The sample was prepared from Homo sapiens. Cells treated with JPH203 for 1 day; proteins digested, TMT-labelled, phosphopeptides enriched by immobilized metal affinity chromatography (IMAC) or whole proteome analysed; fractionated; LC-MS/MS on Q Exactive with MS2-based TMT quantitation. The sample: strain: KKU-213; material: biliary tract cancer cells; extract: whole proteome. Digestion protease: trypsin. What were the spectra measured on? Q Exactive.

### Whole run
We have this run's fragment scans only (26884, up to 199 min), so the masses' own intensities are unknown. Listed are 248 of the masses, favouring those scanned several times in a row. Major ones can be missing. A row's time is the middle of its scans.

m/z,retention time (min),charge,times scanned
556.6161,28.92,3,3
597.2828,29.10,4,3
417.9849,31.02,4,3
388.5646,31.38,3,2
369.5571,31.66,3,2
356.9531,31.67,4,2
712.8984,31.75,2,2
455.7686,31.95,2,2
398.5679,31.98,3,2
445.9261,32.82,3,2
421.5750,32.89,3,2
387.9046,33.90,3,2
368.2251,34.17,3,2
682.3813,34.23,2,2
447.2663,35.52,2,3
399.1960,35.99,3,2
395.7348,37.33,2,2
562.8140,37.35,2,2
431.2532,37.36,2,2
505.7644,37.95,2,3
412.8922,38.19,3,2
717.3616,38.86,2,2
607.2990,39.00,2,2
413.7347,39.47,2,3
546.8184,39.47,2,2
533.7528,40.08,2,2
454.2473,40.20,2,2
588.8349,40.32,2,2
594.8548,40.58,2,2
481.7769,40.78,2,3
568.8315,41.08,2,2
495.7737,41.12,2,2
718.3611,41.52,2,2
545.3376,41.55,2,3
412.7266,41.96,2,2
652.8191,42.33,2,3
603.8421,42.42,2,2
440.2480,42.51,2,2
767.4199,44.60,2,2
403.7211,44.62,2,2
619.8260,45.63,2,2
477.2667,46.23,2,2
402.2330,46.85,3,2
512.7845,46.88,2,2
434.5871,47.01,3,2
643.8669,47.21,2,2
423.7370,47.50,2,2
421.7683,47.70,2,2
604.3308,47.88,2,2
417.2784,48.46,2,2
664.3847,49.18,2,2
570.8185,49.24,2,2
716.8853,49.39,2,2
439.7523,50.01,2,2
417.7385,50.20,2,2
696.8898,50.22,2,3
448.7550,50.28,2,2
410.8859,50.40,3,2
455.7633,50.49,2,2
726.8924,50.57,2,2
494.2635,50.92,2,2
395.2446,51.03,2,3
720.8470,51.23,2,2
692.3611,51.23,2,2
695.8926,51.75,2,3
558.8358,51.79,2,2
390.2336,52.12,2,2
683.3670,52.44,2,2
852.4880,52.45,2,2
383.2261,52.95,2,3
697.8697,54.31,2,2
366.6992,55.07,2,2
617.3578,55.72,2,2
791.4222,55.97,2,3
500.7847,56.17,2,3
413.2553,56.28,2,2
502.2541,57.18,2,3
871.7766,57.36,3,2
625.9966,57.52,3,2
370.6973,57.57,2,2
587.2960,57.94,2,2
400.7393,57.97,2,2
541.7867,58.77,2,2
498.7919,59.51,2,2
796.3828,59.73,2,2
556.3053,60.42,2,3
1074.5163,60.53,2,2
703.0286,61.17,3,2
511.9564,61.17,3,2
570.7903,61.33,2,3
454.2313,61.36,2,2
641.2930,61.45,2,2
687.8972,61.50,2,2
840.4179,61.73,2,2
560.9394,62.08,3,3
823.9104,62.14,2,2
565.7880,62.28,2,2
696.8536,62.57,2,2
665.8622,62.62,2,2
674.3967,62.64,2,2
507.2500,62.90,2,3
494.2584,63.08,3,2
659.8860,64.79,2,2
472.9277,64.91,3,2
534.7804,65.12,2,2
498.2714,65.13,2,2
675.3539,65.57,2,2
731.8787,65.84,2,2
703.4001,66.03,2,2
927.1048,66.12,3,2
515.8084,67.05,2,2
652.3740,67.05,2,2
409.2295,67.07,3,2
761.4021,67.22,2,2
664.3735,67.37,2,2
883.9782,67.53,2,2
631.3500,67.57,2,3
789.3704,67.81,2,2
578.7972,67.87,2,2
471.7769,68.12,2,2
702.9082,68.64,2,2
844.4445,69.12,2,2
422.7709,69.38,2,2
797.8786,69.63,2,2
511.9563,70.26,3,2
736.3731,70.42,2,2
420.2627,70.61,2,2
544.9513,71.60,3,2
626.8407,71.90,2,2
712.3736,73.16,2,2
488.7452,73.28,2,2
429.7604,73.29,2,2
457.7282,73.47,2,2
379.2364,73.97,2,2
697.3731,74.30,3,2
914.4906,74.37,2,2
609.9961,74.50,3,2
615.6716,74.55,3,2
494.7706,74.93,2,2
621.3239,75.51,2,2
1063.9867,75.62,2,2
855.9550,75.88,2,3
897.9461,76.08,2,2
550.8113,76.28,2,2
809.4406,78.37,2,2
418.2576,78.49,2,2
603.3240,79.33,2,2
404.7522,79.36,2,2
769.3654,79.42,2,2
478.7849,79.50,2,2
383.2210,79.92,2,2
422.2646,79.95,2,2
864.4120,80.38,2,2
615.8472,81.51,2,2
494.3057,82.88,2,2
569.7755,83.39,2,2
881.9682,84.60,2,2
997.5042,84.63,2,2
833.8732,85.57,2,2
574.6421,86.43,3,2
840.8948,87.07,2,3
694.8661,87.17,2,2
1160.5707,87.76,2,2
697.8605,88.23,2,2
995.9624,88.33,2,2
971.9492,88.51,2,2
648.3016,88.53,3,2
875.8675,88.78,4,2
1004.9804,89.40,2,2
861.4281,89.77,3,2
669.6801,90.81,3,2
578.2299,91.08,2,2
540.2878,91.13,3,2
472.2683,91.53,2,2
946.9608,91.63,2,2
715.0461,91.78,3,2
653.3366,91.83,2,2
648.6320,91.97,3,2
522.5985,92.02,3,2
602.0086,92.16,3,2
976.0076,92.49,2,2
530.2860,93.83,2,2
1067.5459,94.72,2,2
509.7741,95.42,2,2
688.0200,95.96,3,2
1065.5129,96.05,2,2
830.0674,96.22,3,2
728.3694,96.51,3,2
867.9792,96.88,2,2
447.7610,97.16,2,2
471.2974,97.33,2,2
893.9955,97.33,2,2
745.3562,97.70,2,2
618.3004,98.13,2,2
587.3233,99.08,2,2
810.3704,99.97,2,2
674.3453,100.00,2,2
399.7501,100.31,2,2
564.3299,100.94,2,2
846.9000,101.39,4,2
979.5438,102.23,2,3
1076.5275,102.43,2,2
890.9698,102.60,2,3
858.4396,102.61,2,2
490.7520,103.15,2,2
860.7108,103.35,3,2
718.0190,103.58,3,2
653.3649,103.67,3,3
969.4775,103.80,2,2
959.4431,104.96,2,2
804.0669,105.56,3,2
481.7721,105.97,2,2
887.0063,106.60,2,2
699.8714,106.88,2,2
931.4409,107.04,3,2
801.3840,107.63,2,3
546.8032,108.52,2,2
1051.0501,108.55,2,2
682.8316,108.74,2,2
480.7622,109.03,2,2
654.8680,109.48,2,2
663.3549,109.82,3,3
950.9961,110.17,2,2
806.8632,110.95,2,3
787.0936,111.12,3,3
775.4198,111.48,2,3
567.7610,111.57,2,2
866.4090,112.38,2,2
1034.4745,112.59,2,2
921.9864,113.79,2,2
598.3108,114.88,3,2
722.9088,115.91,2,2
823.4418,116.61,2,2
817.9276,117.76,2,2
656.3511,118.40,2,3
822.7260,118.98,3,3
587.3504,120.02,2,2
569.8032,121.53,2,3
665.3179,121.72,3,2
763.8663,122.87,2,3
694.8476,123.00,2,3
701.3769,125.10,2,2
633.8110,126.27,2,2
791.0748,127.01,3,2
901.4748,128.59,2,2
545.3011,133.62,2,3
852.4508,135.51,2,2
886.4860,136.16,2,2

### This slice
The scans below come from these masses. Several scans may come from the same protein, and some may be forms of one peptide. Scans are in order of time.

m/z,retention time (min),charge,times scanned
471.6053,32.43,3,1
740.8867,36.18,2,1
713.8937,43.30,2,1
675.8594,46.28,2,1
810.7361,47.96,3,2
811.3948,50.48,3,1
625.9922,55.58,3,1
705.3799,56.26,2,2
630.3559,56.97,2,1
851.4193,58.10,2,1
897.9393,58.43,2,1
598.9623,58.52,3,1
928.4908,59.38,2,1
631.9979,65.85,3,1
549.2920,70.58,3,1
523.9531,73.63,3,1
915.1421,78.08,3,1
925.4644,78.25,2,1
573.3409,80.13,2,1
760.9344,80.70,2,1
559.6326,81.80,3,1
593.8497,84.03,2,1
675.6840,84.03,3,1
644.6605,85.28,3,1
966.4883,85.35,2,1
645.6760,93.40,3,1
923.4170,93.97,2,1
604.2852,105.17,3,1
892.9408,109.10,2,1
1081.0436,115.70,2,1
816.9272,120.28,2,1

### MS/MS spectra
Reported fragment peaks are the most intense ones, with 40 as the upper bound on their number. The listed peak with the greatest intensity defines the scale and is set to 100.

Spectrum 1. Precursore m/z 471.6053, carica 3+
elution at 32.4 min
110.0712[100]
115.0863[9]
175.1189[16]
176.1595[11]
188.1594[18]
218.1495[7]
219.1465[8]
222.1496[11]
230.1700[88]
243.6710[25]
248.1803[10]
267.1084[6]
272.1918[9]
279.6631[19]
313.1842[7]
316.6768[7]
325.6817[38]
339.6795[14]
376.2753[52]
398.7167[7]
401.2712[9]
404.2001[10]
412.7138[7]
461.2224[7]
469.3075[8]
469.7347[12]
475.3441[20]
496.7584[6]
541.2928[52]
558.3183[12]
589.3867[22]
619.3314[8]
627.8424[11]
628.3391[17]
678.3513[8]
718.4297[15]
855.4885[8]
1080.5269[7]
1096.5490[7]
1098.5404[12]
Fragment assignments:
376.28,y1 +K[+229.1629]
475.34,y2 +V
589.39,y3 +N
718.43,y4 +E
855.49,y5 +H
222.15,b2²⁺ +[+229.1629]-GR
558.32,b3 +D
279.66,b3²⁺
412.71,b5²⁺ +HE
469.73,b6²⁺ +N
541.29,b3-NH3
678.35,b4-NH3
339.68,b4-NH3²⁺
404.20,b5-NH3²⁺
461.22,b6-NH3²⁺
267.11,internal-HE
110.07,immonium H
230.17,whole tag
Assignment: [+229.1629]-GRDHENVK[+229.1629] [secure]
Protein: Peptidyl-prolyl cis-trans isomerase G (PPIG, Q13427)

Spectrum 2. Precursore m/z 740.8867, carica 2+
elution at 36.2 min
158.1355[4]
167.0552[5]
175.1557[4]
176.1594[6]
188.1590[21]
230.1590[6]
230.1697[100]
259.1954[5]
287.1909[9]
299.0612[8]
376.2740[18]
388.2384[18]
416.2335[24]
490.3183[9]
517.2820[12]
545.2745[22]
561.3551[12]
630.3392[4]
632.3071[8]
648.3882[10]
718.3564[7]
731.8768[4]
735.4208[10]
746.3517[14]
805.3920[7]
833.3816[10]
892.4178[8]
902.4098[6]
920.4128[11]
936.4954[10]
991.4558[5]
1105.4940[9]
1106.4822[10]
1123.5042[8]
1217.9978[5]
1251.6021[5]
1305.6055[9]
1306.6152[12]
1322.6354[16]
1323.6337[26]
Fragment assignments:
376.27,y1 +K[+229.1629]
490.32,y2 +N
561.36,y3 +A
648.39,y4 +S
735.42,y5 +S
936.50,y7 +SN
287.19,b1 +[+229.1629]-G
416.23,b2 +E
545.27,b3 +E
632.31,b4 +S
746.35,b5 +N
833.38,b6 +S
920.41,b7 +S
991.46,b8 +A
1105.49,b9 +N
902.41,b7-H2O
259.20,a1
388.24,a2
517.28,a3
718.36,a5
805.39,a6
892.42,a7
731.88,parent-H2O²⁺
230.17,whole tag
Assignment: [+229.1629]-GEESNSSANK[+229.1629] [secure]
Protein: Alpha-soluble NSF attachment protein (NAPA, P54920) (or a close relative)

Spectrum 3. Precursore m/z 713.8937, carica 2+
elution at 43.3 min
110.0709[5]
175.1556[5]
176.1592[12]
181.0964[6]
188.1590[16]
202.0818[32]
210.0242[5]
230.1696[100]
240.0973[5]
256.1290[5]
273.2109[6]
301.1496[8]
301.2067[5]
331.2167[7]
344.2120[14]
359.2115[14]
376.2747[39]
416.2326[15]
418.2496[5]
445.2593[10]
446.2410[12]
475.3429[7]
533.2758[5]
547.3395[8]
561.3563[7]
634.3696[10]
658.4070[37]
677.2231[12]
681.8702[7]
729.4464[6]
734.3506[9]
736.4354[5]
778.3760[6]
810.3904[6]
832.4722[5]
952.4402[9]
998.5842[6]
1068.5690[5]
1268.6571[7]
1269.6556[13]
Fragment assignments:
376.27,y1 +K[+229.1629]
475.34,y2 +V
736.44,y5 +SSS
1068.57,y9
359.21,b1 +[+229.1629]-E
446.24,b2 +S
778.38,b6
952.44,b8 +SS
331.22,a1
418.25,a2
230.17,whole tag
Assignment: [+229.1629]-ESASSSSSVK[+229.1629] [secure]
Protein: DNA methyltransferase 1-associated protein 1 (DMAP1, Q9NPF5)
Likely also present: [+229.1629]-SQSSDTEQQSPTSGGGK[+229.1629] (3+), giving b2 445.26, y4 547.34, y5 634.37, b5 734.35, y7 832.47

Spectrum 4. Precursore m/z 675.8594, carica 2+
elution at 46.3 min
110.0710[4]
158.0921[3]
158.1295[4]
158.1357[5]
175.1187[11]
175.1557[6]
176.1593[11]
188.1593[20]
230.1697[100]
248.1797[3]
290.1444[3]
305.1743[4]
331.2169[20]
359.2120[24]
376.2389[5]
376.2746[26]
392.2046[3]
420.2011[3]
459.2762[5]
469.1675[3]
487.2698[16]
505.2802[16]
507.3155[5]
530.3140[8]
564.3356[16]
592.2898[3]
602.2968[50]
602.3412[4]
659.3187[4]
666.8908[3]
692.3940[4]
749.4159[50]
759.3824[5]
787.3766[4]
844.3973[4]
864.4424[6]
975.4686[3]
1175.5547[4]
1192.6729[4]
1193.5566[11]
Fragment assignments:
376.27,y1 +K[+229.1629]
507.32,y2 +M
564.34,y3 +G
692.39,y4 +Q
749.42,y5 +G
864.44,y6 +D
359.21,b1 +[+229.1629]-E
487.27,b2 +Q
602.30,b3 +D
659.32,b4 +G
787.38,b5 +Q
844.40,b6 +G
975.47,y7-NH3
331.22,a1
459.28,a2
759.38,a5
230.17,whole tag
Assignment: [+229.1629]-EQDGQGMK[+229.1629] [secure]
Protein: Protein unc-93 homolog B1 (UNC93B1, Q9H1C4)

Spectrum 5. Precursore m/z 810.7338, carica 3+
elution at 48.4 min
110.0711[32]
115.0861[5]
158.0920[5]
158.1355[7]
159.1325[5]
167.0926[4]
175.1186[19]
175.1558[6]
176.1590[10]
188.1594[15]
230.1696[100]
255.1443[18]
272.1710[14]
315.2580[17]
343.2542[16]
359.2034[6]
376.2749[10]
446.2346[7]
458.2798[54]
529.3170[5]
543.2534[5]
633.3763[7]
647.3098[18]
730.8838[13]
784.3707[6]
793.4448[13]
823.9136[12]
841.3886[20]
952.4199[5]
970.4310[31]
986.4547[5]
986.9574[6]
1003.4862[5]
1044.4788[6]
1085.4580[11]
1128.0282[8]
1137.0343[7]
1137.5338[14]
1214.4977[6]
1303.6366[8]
Fragment assignments:
175.12,y1 +R
272.17,y2 +P
359.20,y3 +S
446.23,y4 +S
647.31,y6 +SN
784.37,y7 +H
841.39,y8 +G
970.43,y9 +E
1085.46,y10 +D
1214.50,y11 +E
986.96,y16²⁺
1044.48,y17²⁺ +D
343.25,b1 +[+229.1629]-I
458.28,b2 +D
529.32,b3 +A
730.88,b9²⁺
823.91,b11²⁺ +EG
158.09,y1-NH3
255.14,y2-NH3
543.25,y5-NH3
952.42,y9-H2O
315.26,a1
110.07,immonium H
230.17,whole tag
Assignment: [+229.1629]-IDASK[+229.1629]NEEDEGHSNSSPR [secure]
Protein: Heterogeneous nuclear ribonucleoprotein D0 (HNRNPD, Q14103)

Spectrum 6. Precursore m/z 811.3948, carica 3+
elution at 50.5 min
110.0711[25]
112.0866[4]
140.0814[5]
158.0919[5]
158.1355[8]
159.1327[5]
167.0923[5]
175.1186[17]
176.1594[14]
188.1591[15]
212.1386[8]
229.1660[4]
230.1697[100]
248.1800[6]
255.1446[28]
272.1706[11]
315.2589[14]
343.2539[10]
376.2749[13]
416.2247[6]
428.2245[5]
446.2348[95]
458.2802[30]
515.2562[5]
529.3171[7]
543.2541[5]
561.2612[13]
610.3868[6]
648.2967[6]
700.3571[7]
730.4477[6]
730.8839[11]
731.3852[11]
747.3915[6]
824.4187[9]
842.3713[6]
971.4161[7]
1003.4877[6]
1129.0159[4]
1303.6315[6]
Fragment assignments:
175.12,y1 +R
272.17,y2 +P
446.23,y4 +SS
561.26,y5 +N[+0.9840]
648.30,y6 +S
842.37,y8 +GH
971.42,y9 +E
343.25,b1 +[+229.1629]-I
458.28,b2 +D
529.32,b3 +A
730.88,b9²⁺
158.09,y1-NH3
255.14,y2-NH3
428.22,y4-H2O
543.25,y5-H2O
315.26,a1
110.07,immonium H
112.09,immonium R-NH3
230.17,whole tag
731.39,b9²⁺+i
Assignment: [+229.1629]-IDASK[+229.1629]NEEDEGHSN[+0.9840]SSPR at M+1 [probable]
Protein: Heterogeneous nuclear ribonucleoprotein D0 (HNRNPD, Q14103)

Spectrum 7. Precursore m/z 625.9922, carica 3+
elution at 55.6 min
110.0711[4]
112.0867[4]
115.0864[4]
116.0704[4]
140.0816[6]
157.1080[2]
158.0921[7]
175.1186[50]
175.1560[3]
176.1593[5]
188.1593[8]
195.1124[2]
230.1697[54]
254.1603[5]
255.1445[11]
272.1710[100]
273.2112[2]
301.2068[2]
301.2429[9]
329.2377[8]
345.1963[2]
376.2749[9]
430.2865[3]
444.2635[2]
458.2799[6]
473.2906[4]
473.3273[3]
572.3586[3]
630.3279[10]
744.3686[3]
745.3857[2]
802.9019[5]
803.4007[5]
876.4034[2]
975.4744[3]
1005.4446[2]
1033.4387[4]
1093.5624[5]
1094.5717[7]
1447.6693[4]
Fragment assignments:
175.12,y1 +R
272.17,y2 +P
329.24,b1 +[+229.1629]-V
458.28,b2 +E
630.33,b4 +GD
744.37,b5 +N
1033.44,b7 +C[+57.0215]E
745.39,b9²⁺ +VK[+229.1629]
802.90,b10²⁺ +D
157.11,y1-H2O
158.09,y1-NH3
254.16,y2-H2O
255.14,y2-NH3
301.24,a1
430.29,a2
1005.44,a7
473.29,internal-K[+229.1629]D
572.36,internal-VK[+229.1629]D
112.09,immonium R-NH3
230.17,whole tag
803.40,b10²⁺+i
Assignment: [+229.1629]-VEGDNC[+57.0215]EVK[+229.1629]DPR [secure]
Protein: Cation-independent mannose-6-phosphate receptor (IGF2R, P11717)

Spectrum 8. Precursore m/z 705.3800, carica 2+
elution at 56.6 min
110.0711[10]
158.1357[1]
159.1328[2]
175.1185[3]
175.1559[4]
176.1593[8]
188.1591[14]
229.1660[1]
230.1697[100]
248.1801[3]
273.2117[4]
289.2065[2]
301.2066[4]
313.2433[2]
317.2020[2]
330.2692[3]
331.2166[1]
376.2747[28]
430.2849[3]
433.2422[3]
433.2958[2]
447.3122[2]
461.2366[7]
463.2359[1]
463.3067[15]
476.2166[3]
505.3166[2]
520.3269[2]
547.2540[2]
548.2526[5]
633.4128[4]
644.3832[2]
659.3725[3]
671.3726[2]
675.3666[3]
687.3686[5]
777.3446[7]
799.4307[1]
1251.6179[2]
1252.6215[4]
Fragment assignments:
376.27,y1 +K[+229.1629]
433.30,y2 +G
520.33,y3 +S
633.41,y4 +L
317.20,b1 +[+229.1629]-S
777.34,b5
289.21,a1
230.17,whole tag
Assignment: [+229.1629]-SSEEDLSGK[+229.1629] [secure]
Protein: NK-tumor recognition protein (NKTR, P30414)

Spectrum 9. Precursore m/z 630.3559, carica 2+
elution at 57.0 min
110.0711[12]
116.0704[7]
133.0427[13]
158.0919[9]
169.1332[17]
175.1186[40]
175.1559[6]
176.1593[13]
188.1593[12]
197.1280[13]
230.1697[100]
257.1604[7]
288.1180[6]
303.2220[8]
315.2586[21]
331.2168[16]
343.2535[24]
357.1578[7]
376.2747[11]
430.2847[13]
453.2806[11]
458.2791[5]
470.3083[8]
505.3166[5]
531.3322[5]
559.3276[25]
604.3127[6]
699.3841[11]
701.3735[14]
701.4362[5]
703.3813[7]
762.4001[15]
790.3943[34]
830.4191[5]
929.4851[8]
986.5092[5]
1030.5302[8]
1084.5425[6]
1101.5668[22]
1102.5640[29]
Fragment assignments:
175.12,y1 +R
470.31,y4 +PVV
701.37,y6 +AC[+57.0215]
830.42,y7 +E
929.49,y8 +V
331.22,b1 +[+229.1629]-T
430.28,b2 +V
559.33,b3 +E
790.39,b5 +AC[+57.0215]
986.51,b7 +PV
158.09,y1-NH3
257.16,y2-NH3
453.28,y4-NH3
303.22,a1
531.33,a3
762.40,a5
357.16,internal-C[+57.0215]PV
133.04,immonium C(cam)
230.17,whole tag
Assignment: [+229.1629]-TVEAC[+57.0215]PVVR [favoured]
Protein: Cation-independent mannose-6-phosphate receptor (IGF2R, P11717), if the peptide is right

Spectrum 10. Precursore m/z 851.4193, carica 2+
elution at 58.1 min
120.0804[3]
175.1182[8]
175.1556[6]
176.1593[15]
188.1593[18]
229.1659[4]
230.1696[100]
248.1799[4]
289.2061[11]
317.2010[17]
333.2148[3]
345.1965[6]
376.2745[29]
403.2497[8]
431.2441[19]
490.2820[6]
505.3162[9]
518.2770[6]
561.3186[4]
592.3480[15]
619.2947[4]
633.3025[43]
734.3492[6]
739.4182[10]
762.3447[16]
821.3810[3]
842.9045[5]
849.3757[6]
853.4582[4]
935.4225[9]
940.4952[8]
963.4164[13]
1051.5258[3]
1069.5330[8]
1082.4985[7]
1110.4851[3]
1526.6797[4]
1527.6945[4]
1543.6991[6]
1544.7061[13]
Fragment assignments:
376.27,y1 +K[+229.1629]
505.32,y2 +E
592.35,y3 +S
739.42,y4 +F
853.46,y5 +N
940.50,y6 +S
1069.53,y7 +E
317.20,b1 +[+229.1629]-S
431.24,b2 +N
518.28,b3 +S
633.30,b4 +D
762.34,b5 +E
849.38,b6 +S
963.42,b7 +N
1110.49,b8 +F
1051.53,y7-H2O
289.21,a1
403.25,a2
490.28,a3
734.35,a5
821.38,a6
935.42,a7
1082.50,a8
842.90,parent-NH3²⁺
120.08,immonium F
230.17,whole tag
Assignment: [+229.1629]-SNSDESNFSEK[+229.1629] [secure]
Protein: B-cell lymphoma/leukemia 10 (BCL10, O95999)

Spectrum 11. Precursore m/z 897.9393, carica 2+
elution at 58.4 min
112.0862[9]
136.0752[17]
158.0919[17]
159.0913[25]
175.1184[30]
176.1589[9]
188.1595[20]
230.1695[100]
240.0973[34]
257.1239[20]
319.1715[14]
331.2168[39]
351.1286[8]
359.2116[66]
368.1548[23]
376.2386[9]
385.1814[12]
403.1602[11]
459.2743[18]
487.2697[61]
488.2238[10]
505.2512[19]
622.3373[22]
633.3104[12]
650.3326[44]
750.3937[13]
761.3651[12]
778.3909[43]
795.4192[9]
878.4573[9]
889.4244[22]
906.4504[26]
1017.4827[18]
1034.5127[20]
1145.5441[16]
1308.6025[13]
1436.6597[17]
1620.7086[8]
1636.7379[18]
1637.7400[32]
Fragment assignments:
175.12,y1 +R
319.17,y3 +GS
505.25,y4 +W
633.31,y5 +Q
761.37,y6 +Q
889.42,y7 +Q
1017.48,y8 +Q
1145.54,y9 +Q
1308.60,y10 +Y
1436.66,y11 +Q
359.21,b1 +[+229.1629]-E
487.27,b2 +Q
650.33,b3 +Y
778.39,b4 +Q
906.45,b5 +Q
1034.51,b6 +Q
158.09,y1-NH3
488.22,y4-NH3
331.22,a1
459.27,a2
622.34,a3
750.39,a4
878.46,a5
257.12,internal-QQ
385.18,internal-QQQ
112.09,immonium R-NH3
136.08,immonium Y
159.09,immonium W
230.17,whole tag
Assignment: [+229.1629]-EQYQQQQQWGSR [secure]
Protein: Heterogeneous nuclear ribonucleoprotein D0 (HNRNPD, Q14103)

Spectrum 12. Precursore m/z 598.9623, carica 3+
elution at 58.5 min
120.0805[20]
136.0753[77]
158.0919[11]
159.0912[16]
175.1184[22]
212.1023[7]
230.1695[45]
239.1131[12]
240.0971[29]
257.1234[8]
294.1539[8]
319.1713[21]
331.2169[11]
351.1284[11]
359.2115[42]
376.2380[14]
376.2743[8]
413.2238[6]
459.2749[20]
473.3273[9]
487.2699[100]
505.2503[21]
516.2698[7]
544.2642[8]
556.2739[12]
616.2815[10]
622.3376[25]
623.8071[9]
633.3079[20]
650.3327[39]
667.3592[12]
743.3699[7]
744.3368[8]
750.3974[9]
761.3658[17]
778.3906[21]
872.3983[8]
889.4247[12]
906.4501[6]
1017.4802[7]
The same neutral mass as scan 11, in a different charge state and at about the same time. Shared peaks include scan 11's b5, y1, y3, y4, y5, y6, y7 and y8.
Fragment assignments:
175.12,y1 +R
319.17,y3 +GS
505.25,y4 +W
633.31,y5 +Q
761.37,y6 +Q
889.42,y7 +Q
1017.48,y8 +Q
359.21,b1 +[+229.1629]-E
487.27,b2 +Q
650.33,b3 +Y
778.39,b4 +Q
906.45,b5 +Q
158.09,y1-NH3
616.28,y5-NH3
744.34,y6-NH3
872.40,y7-NH3
331.22,a1
459.27,a2
622.34,a3
750.40,a4
257.12,internal-QQ
136.08,immonium Y
159.09,immonium W
230.17,whole tag
Assignment: [+229.1629]-EQYQQQQQWGSR [secure]
Protein: Heterogeneous nuclear ribonucleoprotein D0 (HNRNPD, Q14103)

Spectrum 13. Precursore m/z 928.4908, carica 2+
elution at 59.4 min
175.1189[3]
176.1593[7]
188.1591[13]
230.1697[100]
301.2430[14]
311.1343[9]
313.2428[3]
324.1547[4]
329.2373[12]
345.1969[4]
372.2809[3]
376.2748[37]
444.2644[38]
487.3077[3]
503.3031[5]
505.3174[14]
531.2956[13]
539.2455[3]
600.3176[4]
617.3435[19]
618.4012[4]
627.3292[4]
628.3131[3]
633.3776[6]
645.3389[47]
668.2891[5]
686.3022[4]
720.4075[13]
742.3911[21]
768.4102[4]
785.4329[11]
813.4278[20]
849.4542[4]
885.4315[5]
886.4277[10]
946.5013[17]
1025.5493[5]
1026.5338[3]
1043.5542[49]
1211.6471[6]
Fragment assignments:
376.27,y1 +K[+229.1629]
505.32,y2 +E
633.38,y3 +Q
720.41,y4 +S
849.45,y5 +E
946.50,y6 +P
1043.55,y7 +P
1211.65,y9 +PA
329.24,b1 +[+229.1629]-V
444.26,b2 +D
531.30,b3 +S
645.34,b4 +N
742.39,b5 +P
813.43,b6 +A
487.31,y2-H2O
1025.55,y7-H2O
1026.53,y7-NH3
627.33,b4-H2O
628.31,b4-NH3
301.24,a1
503.30,a3
617.34,a4
785.43,a6
324.15,internal-PPE
539.25,internal-PPESQ
668.29,internal-PPESQE
230.17,whole tag
Assignment: [+229.1629]-VDSNPAPPESQEK[+229.1629] [secure]
Protein: Cytochrome c oxidase copper chaperone (COX17, Q14061)

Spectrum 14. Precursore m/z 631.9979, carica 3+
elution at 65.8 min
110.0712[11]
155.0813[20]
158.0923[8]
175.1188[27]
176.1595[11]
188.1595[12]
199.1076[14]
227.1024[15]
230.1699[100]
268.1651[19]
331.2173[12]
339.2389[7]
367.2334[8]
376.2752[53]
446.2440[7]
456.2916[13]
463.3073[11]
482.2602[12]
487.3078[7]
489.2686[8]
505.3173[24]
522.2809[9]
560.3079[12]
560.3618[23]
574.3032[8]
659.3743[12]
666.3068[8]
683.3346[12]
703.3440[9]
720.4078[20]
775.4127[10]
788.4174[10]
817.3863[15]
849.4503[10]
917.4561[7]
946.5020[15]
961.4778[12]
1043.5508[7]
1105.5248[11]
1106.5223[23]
Compared with scan 13, the neutral mass is about 38.00 Da heavier. The peaks in common include scan 13's y1, y2, y4, y5, y6 and y7. Moved by the same mass: that scan's b1 to 367.23 (b4 here), b2 to 482.26 (b5 here), b4 to 683.33 (b7 here).
Fragment assignments:
376.28,y1 +K[+229.1629]
505.32,y2 +E
720.41,y4 +SQ
849.45,y5 +E
946.50,y6 +P
1043.55,y7 +P
522.28,y7²⁺
155.08,b2 +PG
268.17,b3 +L
367.23,b4 +V
482.26,b5 +D
683.33,b7 +SN
487.31,y2-H2O
666.31,b7-NH3
339.24,a4
230.17,whole tag
Assignment: PGLVDSNPAPPESQEK[+229.1629] [secure]
Protein: Cytochrome c oxidase copper chaperone (COX17, Q14061)

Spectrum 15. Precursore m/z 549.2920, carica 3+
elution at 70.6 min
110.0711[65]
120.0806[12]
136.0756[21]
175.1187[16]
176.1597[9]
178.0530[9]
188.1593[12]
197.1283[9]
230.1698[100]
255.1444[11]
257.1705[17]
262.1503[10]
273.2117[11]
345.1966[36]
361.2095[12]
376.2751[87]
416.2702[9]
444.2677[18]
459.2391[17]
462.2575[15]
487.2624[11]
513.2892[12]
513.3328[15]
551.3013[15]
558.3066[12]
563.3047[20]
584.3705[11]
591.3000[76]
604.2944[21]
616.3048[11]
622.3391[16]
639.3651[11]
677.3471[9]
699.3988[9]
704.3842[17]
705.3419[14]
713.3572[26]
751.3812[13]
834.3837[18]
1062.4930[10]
Fragment assignments:
376.28,y1 +K[+229.1629]
513.33,y2 +H
257.17,y2²⁺
584.37,y3 +A
699.40,y4 +D
345.20,b1 +[+229.1629]-D
444.27,b2 +V
604.29,b3 +C[+57.0215]
705.34,b4 +T
834.38,b5 +E
1062.49,b7 +LD
462.26,y6-H2O²⁺
416.27,a2
677.35,a4
110.07,immonium H
230.17,whole tag
Assignment: [+229.1629]-DVC[+57.0215]TELDAHK[+229.1629] [secure]
Protein: Golgin subfamily A member 4 (GOLGA4, Q13439)

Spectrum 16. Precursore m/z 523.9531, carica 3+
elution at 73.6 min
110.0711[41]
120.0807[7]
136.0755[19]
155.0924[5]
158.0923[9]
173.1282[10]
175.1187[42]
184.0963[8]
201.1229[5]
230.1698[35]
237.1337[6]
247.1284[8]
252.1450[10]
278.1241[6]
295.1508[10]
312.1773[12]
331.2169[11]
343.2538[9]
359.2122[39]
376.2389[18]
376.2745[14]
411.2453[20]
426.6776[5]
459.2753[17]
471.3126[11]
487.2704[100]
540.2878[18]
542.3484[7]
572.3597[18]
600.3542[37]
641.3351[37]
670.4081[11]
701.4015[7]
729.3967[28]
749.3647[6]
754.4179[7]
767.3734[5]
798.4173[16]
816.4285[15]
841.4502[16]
Fragment assignments:
175.12,y1 +R
312.18,y2 +H
411.25,y3 +V
540.29,y4 +E
641.34,y5 +T
754.42,y6 +L
841.45,y7 +S
359.21,b1 +[+229.1629]-E
487.27,b2 +Q
600.35,b3 +I
729.40,b4 +E
816.43,b5 +S
158.09,y1-NH3
295.15,y2-NH3
798.42,b5-H2O
331.22,a1
459.28,a2
572.36,a3
701.40,a4
173.13,internal-SL-CO
201.12,internal-SL
237.13,internal-VH
110.07,immonium H
230.17,whole tag
Assignment: [+229.1629]-EQIESLTEVHR [secure]
Protein: Golgin subfamily A member 4 (GOLGA4, Q13439)

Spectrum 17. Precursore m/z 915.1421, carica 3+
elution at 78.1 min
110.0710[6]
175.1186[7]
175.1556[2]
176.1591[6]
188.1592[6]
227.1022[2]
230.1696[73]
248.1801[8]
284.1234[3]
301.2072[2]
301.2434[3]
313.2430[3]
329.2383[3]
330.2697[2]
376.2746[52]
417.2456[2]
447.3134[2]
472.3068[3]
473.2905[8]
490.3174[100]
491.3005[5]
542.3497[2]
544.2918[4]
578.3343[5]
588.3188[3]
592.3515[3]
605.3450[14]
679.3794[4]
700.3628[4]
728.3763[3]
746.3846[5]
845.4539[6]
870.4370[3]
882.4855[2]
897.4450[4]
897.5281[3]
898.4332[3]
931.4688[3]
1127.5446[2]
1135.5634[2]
Fragment assignments:
175.12,y1 +R
417.25,y3 +LE
700.36,y6 +PGE
329.24,b1 +[+229.1629]-V
542.35,b4 +GGV
882.49,b8
301.24,a1
110.07,immonium H
230.17,whole tag
Assignment: [+229.1629]-VGGVGPADTHEPLRPEAEPGELER at M+2 [probable]
Protein: Myosin phosphatase Rho-interacting protein (MPRIP, Q6WCQ1)

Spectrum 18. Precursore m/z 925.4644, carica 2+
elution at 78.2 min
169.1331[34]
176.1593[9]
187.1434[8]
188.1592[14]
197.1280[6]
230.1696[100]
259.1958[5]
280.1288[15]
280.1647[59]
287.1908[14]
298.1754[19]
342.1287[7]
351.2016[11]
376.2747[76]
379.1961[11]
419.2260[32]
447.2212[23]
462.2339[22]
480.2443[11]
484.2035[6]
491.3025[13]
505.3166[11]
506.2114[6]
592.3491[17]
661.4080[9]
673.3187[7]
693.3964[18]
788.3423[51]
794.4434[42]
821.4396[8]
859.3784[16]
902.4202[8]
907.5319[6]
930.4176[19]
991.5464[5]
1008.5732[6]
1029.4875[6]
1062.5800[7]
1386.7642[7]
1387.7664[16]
Fragment assignments:
376.27,y1 +K[+229.1629]
491.30,y2 +D
661.41,y4 +AV
821.44,y5 +C[+57.0215]
991.55,y7 +AV
1062.58,y8 +A
287.19,b1 +[+229.1629]-G
447.22,b2 +C[+57.0215]
673.32,b4 +PE
788.34,b5 +D
859.38,b6 +A
930.42,b7 +A
1029.49,b8 +V
259.20,a1
419.23,a2
902.42,a7
342.13,internal-PED
484.20,internal-PEDAA
230.17,whole tag
Assignment: [+229.1629]-GC[+57.0215]PEDAAVC[+57.0215]AVDK[+229.1629] [secure]
Protein: Cation-independent mannose-6-phosphate receptor (IGF2R, P11717)

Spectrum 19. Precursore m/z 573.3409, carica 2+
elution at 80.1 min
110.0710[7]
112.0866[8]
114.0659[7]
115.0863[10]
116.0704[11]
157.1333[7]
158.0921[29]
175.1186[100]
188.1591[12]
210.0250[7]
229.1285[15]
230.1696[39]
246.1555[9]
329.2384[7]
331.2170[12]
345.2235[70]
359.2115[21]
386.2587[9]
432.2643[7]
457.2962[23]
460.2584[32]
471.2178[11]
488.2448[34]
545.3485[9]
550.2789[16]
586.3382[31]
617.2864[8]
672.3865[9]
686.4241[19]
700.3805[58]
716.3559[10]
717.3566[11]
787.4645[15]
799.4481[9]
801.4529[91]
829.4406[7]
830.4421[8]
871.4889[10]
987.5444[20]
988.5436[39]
Fragment assignments:
175.12,y1 +R
246.16,y2 +A
345.22,y3 +V
787.46,y7
359.21,b1 +[+229.1629]-E
460.26,b2 +T
686.42,b4 +LI
801.45,b5 +D
158.09,y1-NH3
229.13,y2-NH3
331.22,a1
432.26,a2
545.35,a3
112.09,immonium R-NH3
230.17,whole tag
Assignment: [+229.1629]-ETLIDVAR [secure]
Protein: T-complex protein 1 subunit zeta (CCT6A, P40227)

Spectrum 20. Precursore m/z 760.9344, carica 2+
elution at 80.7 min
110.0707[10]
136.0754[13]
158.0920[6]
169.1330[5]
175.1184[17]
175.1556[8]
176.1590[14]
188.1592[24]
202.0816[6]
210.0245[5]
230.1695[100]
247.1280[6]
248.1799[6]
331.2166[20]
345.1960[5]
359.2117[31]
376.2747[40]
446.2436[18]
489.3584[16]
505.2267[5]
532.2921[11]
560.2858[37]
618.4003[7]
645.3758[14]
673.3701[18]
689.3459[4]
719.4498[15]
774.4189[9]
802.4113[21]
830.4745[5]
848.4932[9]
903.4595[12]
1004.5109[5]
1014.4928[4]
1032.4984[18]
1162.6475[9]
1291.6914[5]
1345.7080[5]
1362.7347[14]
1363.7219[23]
Fragment assignments:
376.27,y1 +K[+229.1629]
489.36,y2 +L
618.40,y3 +E
719.45,y4 +T
848.49,y5 +E
1162.65,y8 +SNL
359.21,b1 +[+229.1629]-E
446.24,b2 +S
560.29,b3 +N
673.37,b4 +L
802.41,b5 +E
903.46,b6 +T
1032.50,b7 +E
830.47,y5-H2O
1014.49,b7-H2O
331.22,a1
532.29,a3
645.38,a4
774.42,a5
1004.51,a7
202.08,internal-SN
230.17,whole tag
Assignment: [+229.1629]-ESNLETELK[+229.1629] [secure]
Protein: Golgin subfamily A member 4 (GOLGA4, Q13439)

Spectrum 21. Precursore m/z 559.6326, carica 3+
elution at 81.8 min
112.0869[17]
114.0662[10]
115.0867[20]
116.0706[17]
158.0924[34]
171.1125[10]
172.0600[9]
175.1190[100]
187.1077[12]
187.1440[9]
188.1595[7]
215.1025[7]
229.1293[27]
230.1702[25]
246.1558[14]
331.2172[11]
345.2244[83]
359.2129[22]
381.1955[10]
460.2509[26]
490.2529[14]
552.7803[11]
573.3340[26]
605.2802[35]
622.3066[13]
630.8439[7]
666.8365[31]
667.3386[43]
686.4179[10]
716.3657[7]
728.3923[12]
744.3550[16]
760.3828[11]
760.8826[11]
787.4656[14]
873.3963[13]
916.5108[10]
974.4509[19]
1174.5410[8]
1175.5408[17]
Relative to scan 19, this peptide measures about 531.21 Da heavier. The peaks in common include scan 19's b1, y1, y2, y3 and y7.
Fragment assignments:
175.12,y1 +R
246.16,y2 +A
345.22,y3 +V
460.25,y4 +D
573.33,y5 +I
686.42,y6 +L
787.47,y7 +T
916.51,y8 +E
359.21,b1 +[+229.1629]-E
490.25,b2 +M
605.28,b3 +D
381.20,b4²⁺ +R
552.78,b7²⁺ +ETL
666.84,b9²⁺ +ID
716.37,b10²⁺ +V
158.09,y1-NH3
229.13,y2-NH3
744.36,b4-NH3
873.40,b5-NH3
974.45,b6-NH3
331.22,a1
171.11,internal-VA
187.11,internal-DV-CO
215.10,internal-DV
112.09,immonium R-NH3
230.17,whole tag
667.34,b9²⁺+i
Assignment: [+229.1629]-EMDRETLIDVAR [secure]
Protein: T-complex protein 1 subunit zeta (CCT6A, P40227)

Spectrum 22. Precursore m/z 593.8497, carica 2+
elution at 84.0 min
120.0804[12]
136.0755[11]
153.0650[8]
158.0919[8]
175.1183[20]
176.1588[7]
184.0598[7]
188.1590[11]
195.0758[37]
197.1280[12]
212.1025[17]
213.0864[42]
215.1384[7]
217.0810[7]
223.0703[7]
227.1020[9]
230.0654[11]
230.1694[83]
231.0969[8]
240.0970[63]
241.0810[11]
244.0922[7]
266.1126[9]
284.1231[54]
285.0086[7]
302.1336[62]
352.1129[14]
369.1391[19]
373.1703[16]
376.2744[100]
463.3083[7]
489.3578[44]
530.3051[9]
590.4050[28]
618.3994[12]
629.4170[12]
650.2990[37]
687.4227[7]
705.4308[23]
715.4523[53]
Fragment assignments:
376.27,y1 +K[+229.1629]
489.36,y2 +L
618.40,y3 +E
715.45,y4 +P
231.10,b2 +[+42.0106]-ST
302.13,b3 +A
373.17,b4 +A
213.09,b2-H2O
284.12,b3-H2O
197.13,internal-VP
227.10,internal-PE
230.17,whole tag
Assignment: [+42.0106]-STAAVPELK[+229.1629] [secure]
Protein: Tudor-interacting repair regulator protein (NUDT16L1, Q9BRJ7)

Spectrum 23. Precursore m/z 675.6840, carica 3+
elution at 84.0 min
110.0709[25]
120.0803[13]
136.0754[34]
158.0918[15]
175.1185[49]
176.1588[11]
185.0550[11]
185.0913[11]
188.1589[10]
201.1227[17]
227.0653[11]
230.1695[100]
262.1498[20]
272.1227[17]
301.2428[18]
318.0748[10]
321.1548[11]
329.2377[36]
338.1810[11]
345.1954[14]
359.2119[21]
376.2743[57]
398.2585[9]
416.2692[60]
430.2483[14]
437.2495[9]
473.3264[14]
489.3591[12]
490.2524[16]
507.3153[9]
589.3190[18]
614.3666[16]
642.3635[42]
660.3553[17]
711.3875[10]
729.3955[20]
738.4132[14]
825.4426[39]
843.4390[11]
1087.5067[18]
Fragment assignments:
175.12,y1 +R
338.18,y2 +Y
437.25,y3 +V
738.41,y6 +TTV
825.44,y7 +S
329.24,b1 +[+229.1629]-V
416.27,b2 +S
642.36,b4 +PE
729.40,b5 +S
843.44,b6 +N
1087.51,b8 +ED
158.09,y1-NH3
321.15,y2-NH3
398.26,b2-H2O
711.39,b5-H2O
301.24,a1
614.37,a4
185.09,internal-SP
201.12,internal-IS
136.08,immonium Y
230.17,whole tag
Assignment: [+229.1629]-VSPESNEDISTTVVYR [secure]
Protein: Isoform 3 of Glutaminase kidney isoform, mitochondrial (GLS, O94925-3)

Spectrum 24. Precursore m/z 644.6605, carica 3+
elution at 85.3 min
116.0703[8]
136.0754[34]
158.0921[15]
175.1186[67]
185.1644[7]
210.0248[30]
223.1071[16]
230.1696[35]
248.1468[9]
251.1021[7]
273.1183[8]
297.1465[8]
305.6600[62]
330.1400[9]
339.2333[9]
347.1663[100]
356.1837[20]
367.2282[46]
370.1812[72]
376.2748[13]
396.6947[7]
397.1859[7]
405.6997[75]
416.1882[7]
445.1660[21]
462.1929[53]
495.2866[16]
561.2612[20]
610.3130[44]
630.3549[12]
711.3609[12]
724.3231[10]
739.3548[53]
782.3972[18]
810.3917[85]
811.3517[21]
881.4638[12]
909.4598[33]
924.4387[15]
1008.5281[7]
Fragment assignments:
175.12,y1 +R
347.17,y3 +GD
462.19,y4 +N[+0.9840]
561.26,y5 +V
724.32,y6 +Y
811.35,y7 +S
924.44,y8 +L
367.23,b1 +[+229.1629]-H
495.29,b2 +Q
248.15,b2²⁺
610.31,b3 +D
305.66,b3²⁺
739.35,b4 +E
370.18,b4²⁺
810.39,b5 +A
405.70,b5²⁺
909.46,b6 +V
1008.53,b7 +V
158.09,y1-NH3
273.12,y2-NH3
330.14,y3-NH3
445.17,y4-NH3
297.15,b3-NH3²⁺
396.69,b5-H2O²⁺
397.19,b5-NH3²⁺
339.23,a1
711.36,a4
782.40,a5
881.46,a6
223.11,internal-SY-CO
251.10,internal-SY
136.08,immonium Y
230.17,whole tag
Assignment: [+229.1629]-HQDEAVVLSYVN[+0.9840]GDR [secure]
Protein: Cation-independent mannose-6-phosphate receptor (IGF2R, P11717)

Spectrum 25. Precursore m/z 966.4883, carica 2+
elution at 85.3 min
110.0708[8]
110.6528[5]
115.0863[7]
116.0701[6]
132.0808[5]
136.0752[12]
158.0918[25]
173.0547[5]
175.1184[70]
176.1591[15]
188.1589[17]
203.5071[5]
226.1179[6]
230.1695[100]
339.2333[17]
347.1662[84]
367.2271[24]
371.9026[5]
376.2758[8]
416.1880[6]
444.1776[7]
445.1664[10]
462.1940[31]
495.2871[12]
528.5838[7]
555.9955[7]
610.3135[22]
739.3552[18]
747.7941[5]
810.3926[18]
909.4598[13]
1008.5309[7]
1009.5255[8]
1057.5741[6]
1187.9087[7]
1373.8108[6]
Same neutral mass as scan 24, in a different charge state and at about the same time. The peaks in common include scan 24's b3, b4, b5, b6, b7, y1, y3 and y4.
Fragment assignments:
175.12,y1 +R
347.17,y3 +GD
462.19,y4 +N[+0.9840]
367.23,b1 +[+229.1629]-H
495.29,b2 +Q
610.31,b3 +D
739.36,b4 +E
810.39,b5 +A
909.46,b6 +V
1008.53,b7 +V
158.09,y1-NH3
445.17,y4-NH3
339.23,a1
173.05,internal-N[+0.9840]G
110.07,immonium H
136.08,immonium Y
230.17,whole tag
1009.53,b7+i
Assignment: [+229.1629]-HQDEAVVLSYVN[+0.9840]GDR [probable]
Protein: Cation-independent mannose-6-phosphate receptor (IGF2R, P11717)

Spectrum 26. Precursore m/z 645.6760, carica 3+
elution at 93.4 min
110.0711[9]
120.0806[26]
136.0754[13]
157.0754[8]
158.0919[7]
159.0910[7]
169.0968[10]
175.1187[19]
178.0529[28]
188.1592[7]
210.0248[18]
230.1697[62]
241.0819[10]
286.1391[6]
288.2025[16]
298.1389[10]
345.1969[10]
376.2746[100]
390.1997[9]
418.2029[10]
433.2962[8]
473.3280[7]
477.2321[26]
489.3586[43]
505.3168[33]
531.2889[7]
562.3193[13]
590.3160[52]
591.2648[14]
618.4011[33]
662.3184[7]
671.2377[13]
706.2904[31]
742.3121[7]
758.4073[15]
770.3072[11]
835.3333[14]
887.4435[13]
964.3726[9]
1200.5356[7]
Fragment assignments:
376.27,y1 +K[+229.1629]
505.32,y2 +E
618.40,y3 +L
390.20,b1 +[+229.1629]-C[+57.0215]
477.23,b2 +S
590.32,b3 +L
758.41,b5 +PA
887.44,b6 +E
1200.54,b9-H2O
562.32,a3
169.10,internal-PA
298.14,internal-PAE
230.17,whole tag
Assignment: [+229.1629]-C[+57.0215]SLPAEEDSVLEK[+229.1629] [secure]
Protein: Microtubule-associated protein 4 (MAP4, P27816)

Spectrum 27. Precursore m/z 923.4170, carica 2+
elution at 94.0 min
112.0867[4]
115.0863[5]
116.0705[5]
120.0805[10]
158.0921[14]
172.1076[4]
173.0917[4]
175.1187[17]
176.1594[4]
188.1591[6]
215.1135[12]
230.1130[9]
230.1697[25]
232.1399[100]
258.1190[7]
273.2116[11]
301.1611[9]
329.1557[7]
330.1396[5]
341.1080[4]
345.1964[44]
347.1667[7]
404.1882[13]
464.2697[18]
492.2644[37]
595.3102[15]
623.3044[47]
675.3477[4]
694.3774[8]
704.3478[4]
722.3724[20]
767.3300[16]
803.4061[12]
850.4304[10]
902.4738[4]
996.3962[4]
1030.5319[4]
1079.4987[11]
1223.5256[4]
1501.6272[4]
Fragment assignments:
175.12,y1 +R
232.14,y2 +G
347.17,y3 +N[+0.9840]
404.19,y4 +G
767.33,y7 +FSE
996.40,y10 +GGD
1223.53,y12 +VQ
1501.63,y14 +FM
345.20,b1 +[+229.1629]-D
492.26,b2 +F
623.30,b3 +M
722.37,b4 +V
850.43,b5 +Q
1079.50,b8 +GGD
158.09,y1-NH3
215.11,y2-NH3
329.16,y3-H2O
330.14,y3-NH3
464.27,a2
595.31,a3
694.38,a4
112.09,immonium R-NH3
120.08,immonium F
230.17,whole tag
Assignment: [+229.1629]-DFMVQGGDFSEGN[+0.9840]GR [secure]
Protein: Peptidyl-prolyl cis-trans isomerase G (PPIG, Q13427)

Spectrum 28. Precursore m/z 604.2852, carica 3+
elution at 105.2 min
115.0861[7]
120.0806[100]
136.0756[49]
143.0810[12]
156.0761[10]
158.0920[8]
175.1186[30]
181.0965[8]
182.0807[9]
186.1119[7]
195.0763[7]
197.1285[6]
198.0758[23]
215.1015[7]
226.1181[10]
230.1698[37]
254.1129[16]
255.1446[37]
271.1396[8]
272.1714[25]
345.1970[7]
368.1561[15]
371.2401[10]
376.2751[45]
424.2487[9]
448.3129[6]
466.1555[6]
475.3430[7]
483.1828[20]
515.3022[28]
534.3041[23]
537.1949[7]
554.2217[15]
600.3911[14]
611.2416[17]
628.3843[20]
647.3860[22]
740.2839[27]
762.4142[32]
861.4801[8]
Fragment assignments: -
Assignment: no peptide assigned

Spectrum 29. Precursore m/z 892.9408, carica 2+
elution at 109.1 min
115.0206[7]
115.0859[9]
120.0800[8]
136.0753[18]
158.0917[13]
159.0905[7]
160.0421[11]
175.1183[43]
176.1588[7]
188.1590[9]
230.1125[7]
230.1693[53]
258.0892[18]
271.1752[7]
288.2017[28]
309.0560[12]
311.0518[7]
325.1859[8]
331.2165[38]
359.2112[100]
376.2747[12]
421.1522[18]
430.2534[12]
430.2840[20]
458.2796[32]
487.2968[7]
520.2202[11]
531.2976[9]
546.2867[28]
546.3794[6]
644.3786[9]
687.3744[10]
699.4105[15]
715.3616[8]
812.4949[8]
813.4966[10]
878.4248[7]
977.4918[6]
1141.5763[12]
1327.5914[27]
Fragment assignments:
175.12,y1 +R
288.20,y2 +L
546.29,y4 +EE
1327.59,y10
359.21,b1 +[+229.1629]-E
458.28,b2 +V
715.36,b4 +PC[+57.0215]
878.42,b5 +Y
977.49,b6 +V
158.09,y1-NH3
271.18,y2-NH3
331.22,a1
430.28,a2
258.09,internal-PC[+57.0215]
421.15,internal-PC[+57.0215]Y
520.22,internal-VPC[+57.0215]Y
120.08,immonium F
136.08,immonium Y
230.17,whole tag
Assignment: [+229.1629]-EVPC[+57.0215]YVFDEELR [secure]
Protein: Cation-independent mannose-6-phosphate receptor (IGF2R, P11717)

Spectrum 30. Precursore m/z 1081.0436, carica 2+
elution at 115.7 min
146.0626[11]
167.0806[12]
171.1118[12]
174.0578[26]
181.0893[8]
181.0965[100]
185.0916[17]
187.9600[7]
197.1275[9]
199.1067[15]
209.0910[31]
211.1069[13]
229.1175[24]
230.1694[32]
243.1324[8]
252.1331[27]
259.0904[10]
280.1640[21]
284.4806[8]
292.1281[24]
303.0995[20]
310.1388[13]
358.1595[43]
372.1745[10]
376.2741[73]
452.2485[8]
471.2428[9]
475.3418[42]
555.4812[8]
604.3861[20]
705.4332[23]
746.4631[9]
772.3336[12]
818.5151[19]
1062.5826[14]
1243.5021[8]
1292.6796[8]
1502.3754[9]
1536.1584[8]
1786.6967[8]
Fragment assignments:
376.27,y1 +K[+229.1629]
475.34,y2 +V
604.39,y3 +E
705.43,y4 +T
818.52,y5 +L
1062.58,y7 +ED
1292.68,y9 +TE
174.06,b1 +[+42.0106]-M
303.10,b2 +E
146.06,a1
358.16,internal-EDL
230.17,whole tag
Assignment: [+42.0106]-MEPTAPSLTEEDLTEVK[+229.1629] [secure]
Protein: B-cell lymphoma/leukemia 10 (BCL10, O95999)

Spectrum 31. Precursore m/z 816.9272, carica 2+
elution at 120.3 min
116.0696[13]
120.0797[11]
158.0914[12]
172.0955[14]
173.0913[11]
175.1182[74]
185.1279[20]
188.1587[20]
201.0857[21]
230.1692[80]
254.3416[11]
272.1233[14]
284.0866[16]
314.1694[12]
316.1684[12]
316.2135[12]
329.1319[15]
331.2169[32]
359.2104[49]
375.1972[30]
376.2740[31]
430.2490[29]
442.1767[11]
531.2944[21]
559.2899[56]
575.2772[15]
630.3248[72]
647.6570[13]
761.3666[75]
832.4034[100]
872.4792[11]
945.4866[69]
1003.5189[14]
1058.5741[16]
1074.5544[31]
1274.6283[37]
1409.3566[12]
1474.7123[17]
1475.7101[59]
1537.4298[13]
Fragment assignments:
175.12,y1 +R
375.20,y3 +AE
575.28,y5 +AE
872.48,y8 +ALL
1003.52,y9 +M
1074.55,y10 +A
1274.63,y12 +AE
359.21,b1 +[+229.1629]-E
430.25,b2 +A
559.29,b3 +E
630.32,b4 +A
761.37,b5 +M
832.40,b6 +A
945.49,b7 +L
1058.57,b8 +L
158.09,y1-NH3
331.22,a1
531.29,a3
173.09,internal-AE-CO
185.13,internal-AL
201.09,internal-AE
272.12,internal-AEA
314.17,internal-LAE
316.17,internal-MAL
230.17,whole tag
Assignment: [+229.1629]-EAEAMALLAEAER [secure]
Protein: Alpha-soluble NSF attachment protein (NAPA, P54920)

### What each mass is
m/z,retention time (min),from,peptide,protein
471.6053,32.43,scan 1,[+229.1629]-GRDHENVK[+229.1629],PPIG
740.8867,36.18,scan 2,[+229.1629]-GEESNSSANK[+229.1629],NAPA (or a close relative)
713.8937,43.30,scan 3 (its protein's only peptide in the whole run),[+229.1629]-ESASSSSSVK[+229.1629],DMAP1 (rests on one peptide)
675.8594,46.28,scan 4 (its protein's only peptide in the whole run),[+229.1629]-EQDGQGMK[+229.1629],UNC93B1 (rests on one peptide)
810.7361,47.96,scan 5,[+229.1629]-IDASK[+229.1629]NEEDEGHSNSSPR,HNRNPD
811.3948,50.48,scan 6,[+229.1629]-IDASK[+229.1629]NEEDEGHSN[+0.9840]SSPR at M+1,HNRNPD
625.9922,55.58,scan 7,[+229.1629]-VEGDNC[+57.0215]EVK[+229.1629]DPR,IGF2R
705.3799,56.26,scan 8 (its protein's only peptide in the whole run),[+229.1629]-SSEEDLSGK[+229.1629],NKTR (rests on one peptide)
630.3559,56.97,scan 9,[+229.1629]-TVEAC[+57.0215]PVVR (uncertain),"IGF2R, if the peptide is right"
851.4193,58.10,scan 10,[+229.1629]-SNSDESNFSEK[+229.1629],BCL10
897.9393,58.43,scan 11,[+229.1629]-EQYQQQQQWGSR,HNRNPD
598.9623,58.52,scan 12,[+229.1629]-EQYQQQQQWGSR,HNRNPD
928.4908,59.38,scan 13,[+229.1629]-VDSNPAPPESQEK[+229.1629],COX17
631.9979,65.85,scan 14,PGLVDSNPAPPESQEK[+229.1629],COX17
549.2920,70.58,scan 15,[+229.1629]-DVC[+57.0215]TELDAHK[+229.1629],GOLGA4
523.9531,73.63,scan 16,[+229.1629]-EQIESLTEVHR,GOLGA4
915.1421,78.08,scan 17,[+229.1629]-VGGVGPADTHEPLRPEAEPGELER at M+2,MPRIP
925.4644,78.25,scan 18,[+229.1629]-GC[+57.0215]PEDAAVC[+57.0215]AVDK[+229.1629],IGF2R
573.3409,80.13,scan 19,[+229.1629]-ETLIDVAR,CCT6A
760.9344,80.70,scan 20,[+229.1629]-ESNLETELK[+229.1629],GOLGA4
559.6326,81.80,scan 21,[+229.1629]-EMDRETLIDVAR,CCT6A
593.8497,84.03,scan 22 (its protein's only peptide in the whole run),[+42.0106]-STAAVPELK[+229.1629],NUDT16L1 (rests on one peptide)
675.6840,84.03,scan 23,[+229.1629]-VSPESNEDISTTVVYR,GLS
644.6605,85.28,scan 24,[+229.1629]-HQDEAVVLSYVN[+0.9840]GDR,IGF2R
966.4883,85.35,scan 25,[+229.1629]-HQDEAVVLSYVN[+0.9840]GDR,IGF2R
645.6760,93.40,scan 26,[+229.1629]-C[+57.0215]SLPAEEDSVLEK[+229.1629],MAP4
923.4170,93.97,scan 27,[+229.1629]-DFMVQGGDFSEGN[+0.9840]GR,PPIG
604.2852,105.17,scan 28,unknown,-
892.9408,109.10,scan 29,[+229.1629]-EVPC[+57.0215]YVFDEELR,IGF2R
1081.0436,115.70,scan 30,[+42.0106]-MEPTAPSLTEEDLTEVK[+229.1629],BCL10
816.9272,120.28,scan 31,[+229.1629]-EAEAMALLAEAER,NAPA

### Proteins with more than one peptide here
- Scans 1 and 27: 2 peptides of Peptidyl-prolyl cis-trans isomerase G (PPIG, Q13427). These scans cover residues 71-85 and 491-498 of its 754 residues.
- Scans 2 and 31: 2 peptides of Alpha-soluble NSF attachment protein (NAPA, P54920). These scans cover residues 7-19 and 154-163 of its 295 residues. 1 of the peptides could also come from a close relative.
- Scans 5, 6, 11 and 12: 2 peptides of Heterogeneous nuclear ribonucleoprotein D0 (HNRNPD, Q14103). These scans cover residues 68-85 and 261-272 of its 355 residues.
- Scans 7, 18, 24, 25 and 29: 4 peptides of Cation-independent mannose-6-phosphate receptor (IGF2R, P11717). These scans cover residues 171-182, 530-542, 1222-1233 and 1878-1892 of its 2491 residues. Scan 9 may belong here too.
- Scans 10 and 30: 2 peptides of B-cell lymphoma/leukemia 10 (BCL10, O95999). These scans cover residues 1-17 and 136-146 of its 233 residues.
- Scans 13 and 14: 2 peptides of Cytochrome c oxidase copper chaperone (COX17, Q14061). These scans cover residues 2-17 of its 63 residues.
- Scans 15, 16 and 20: 3 peptides of Golgin subfamily A member 4 (GOLGA4, Q13439). These scans cover residues 851-860, 1027-1037 and 1513-1521 of its 2230 residues.
- Scans 19 and 21: 2 peptides of T-complex protein 1 subunit zeta (CCT6A, P40227). These scans cover residues 142-153 of its 531 residues.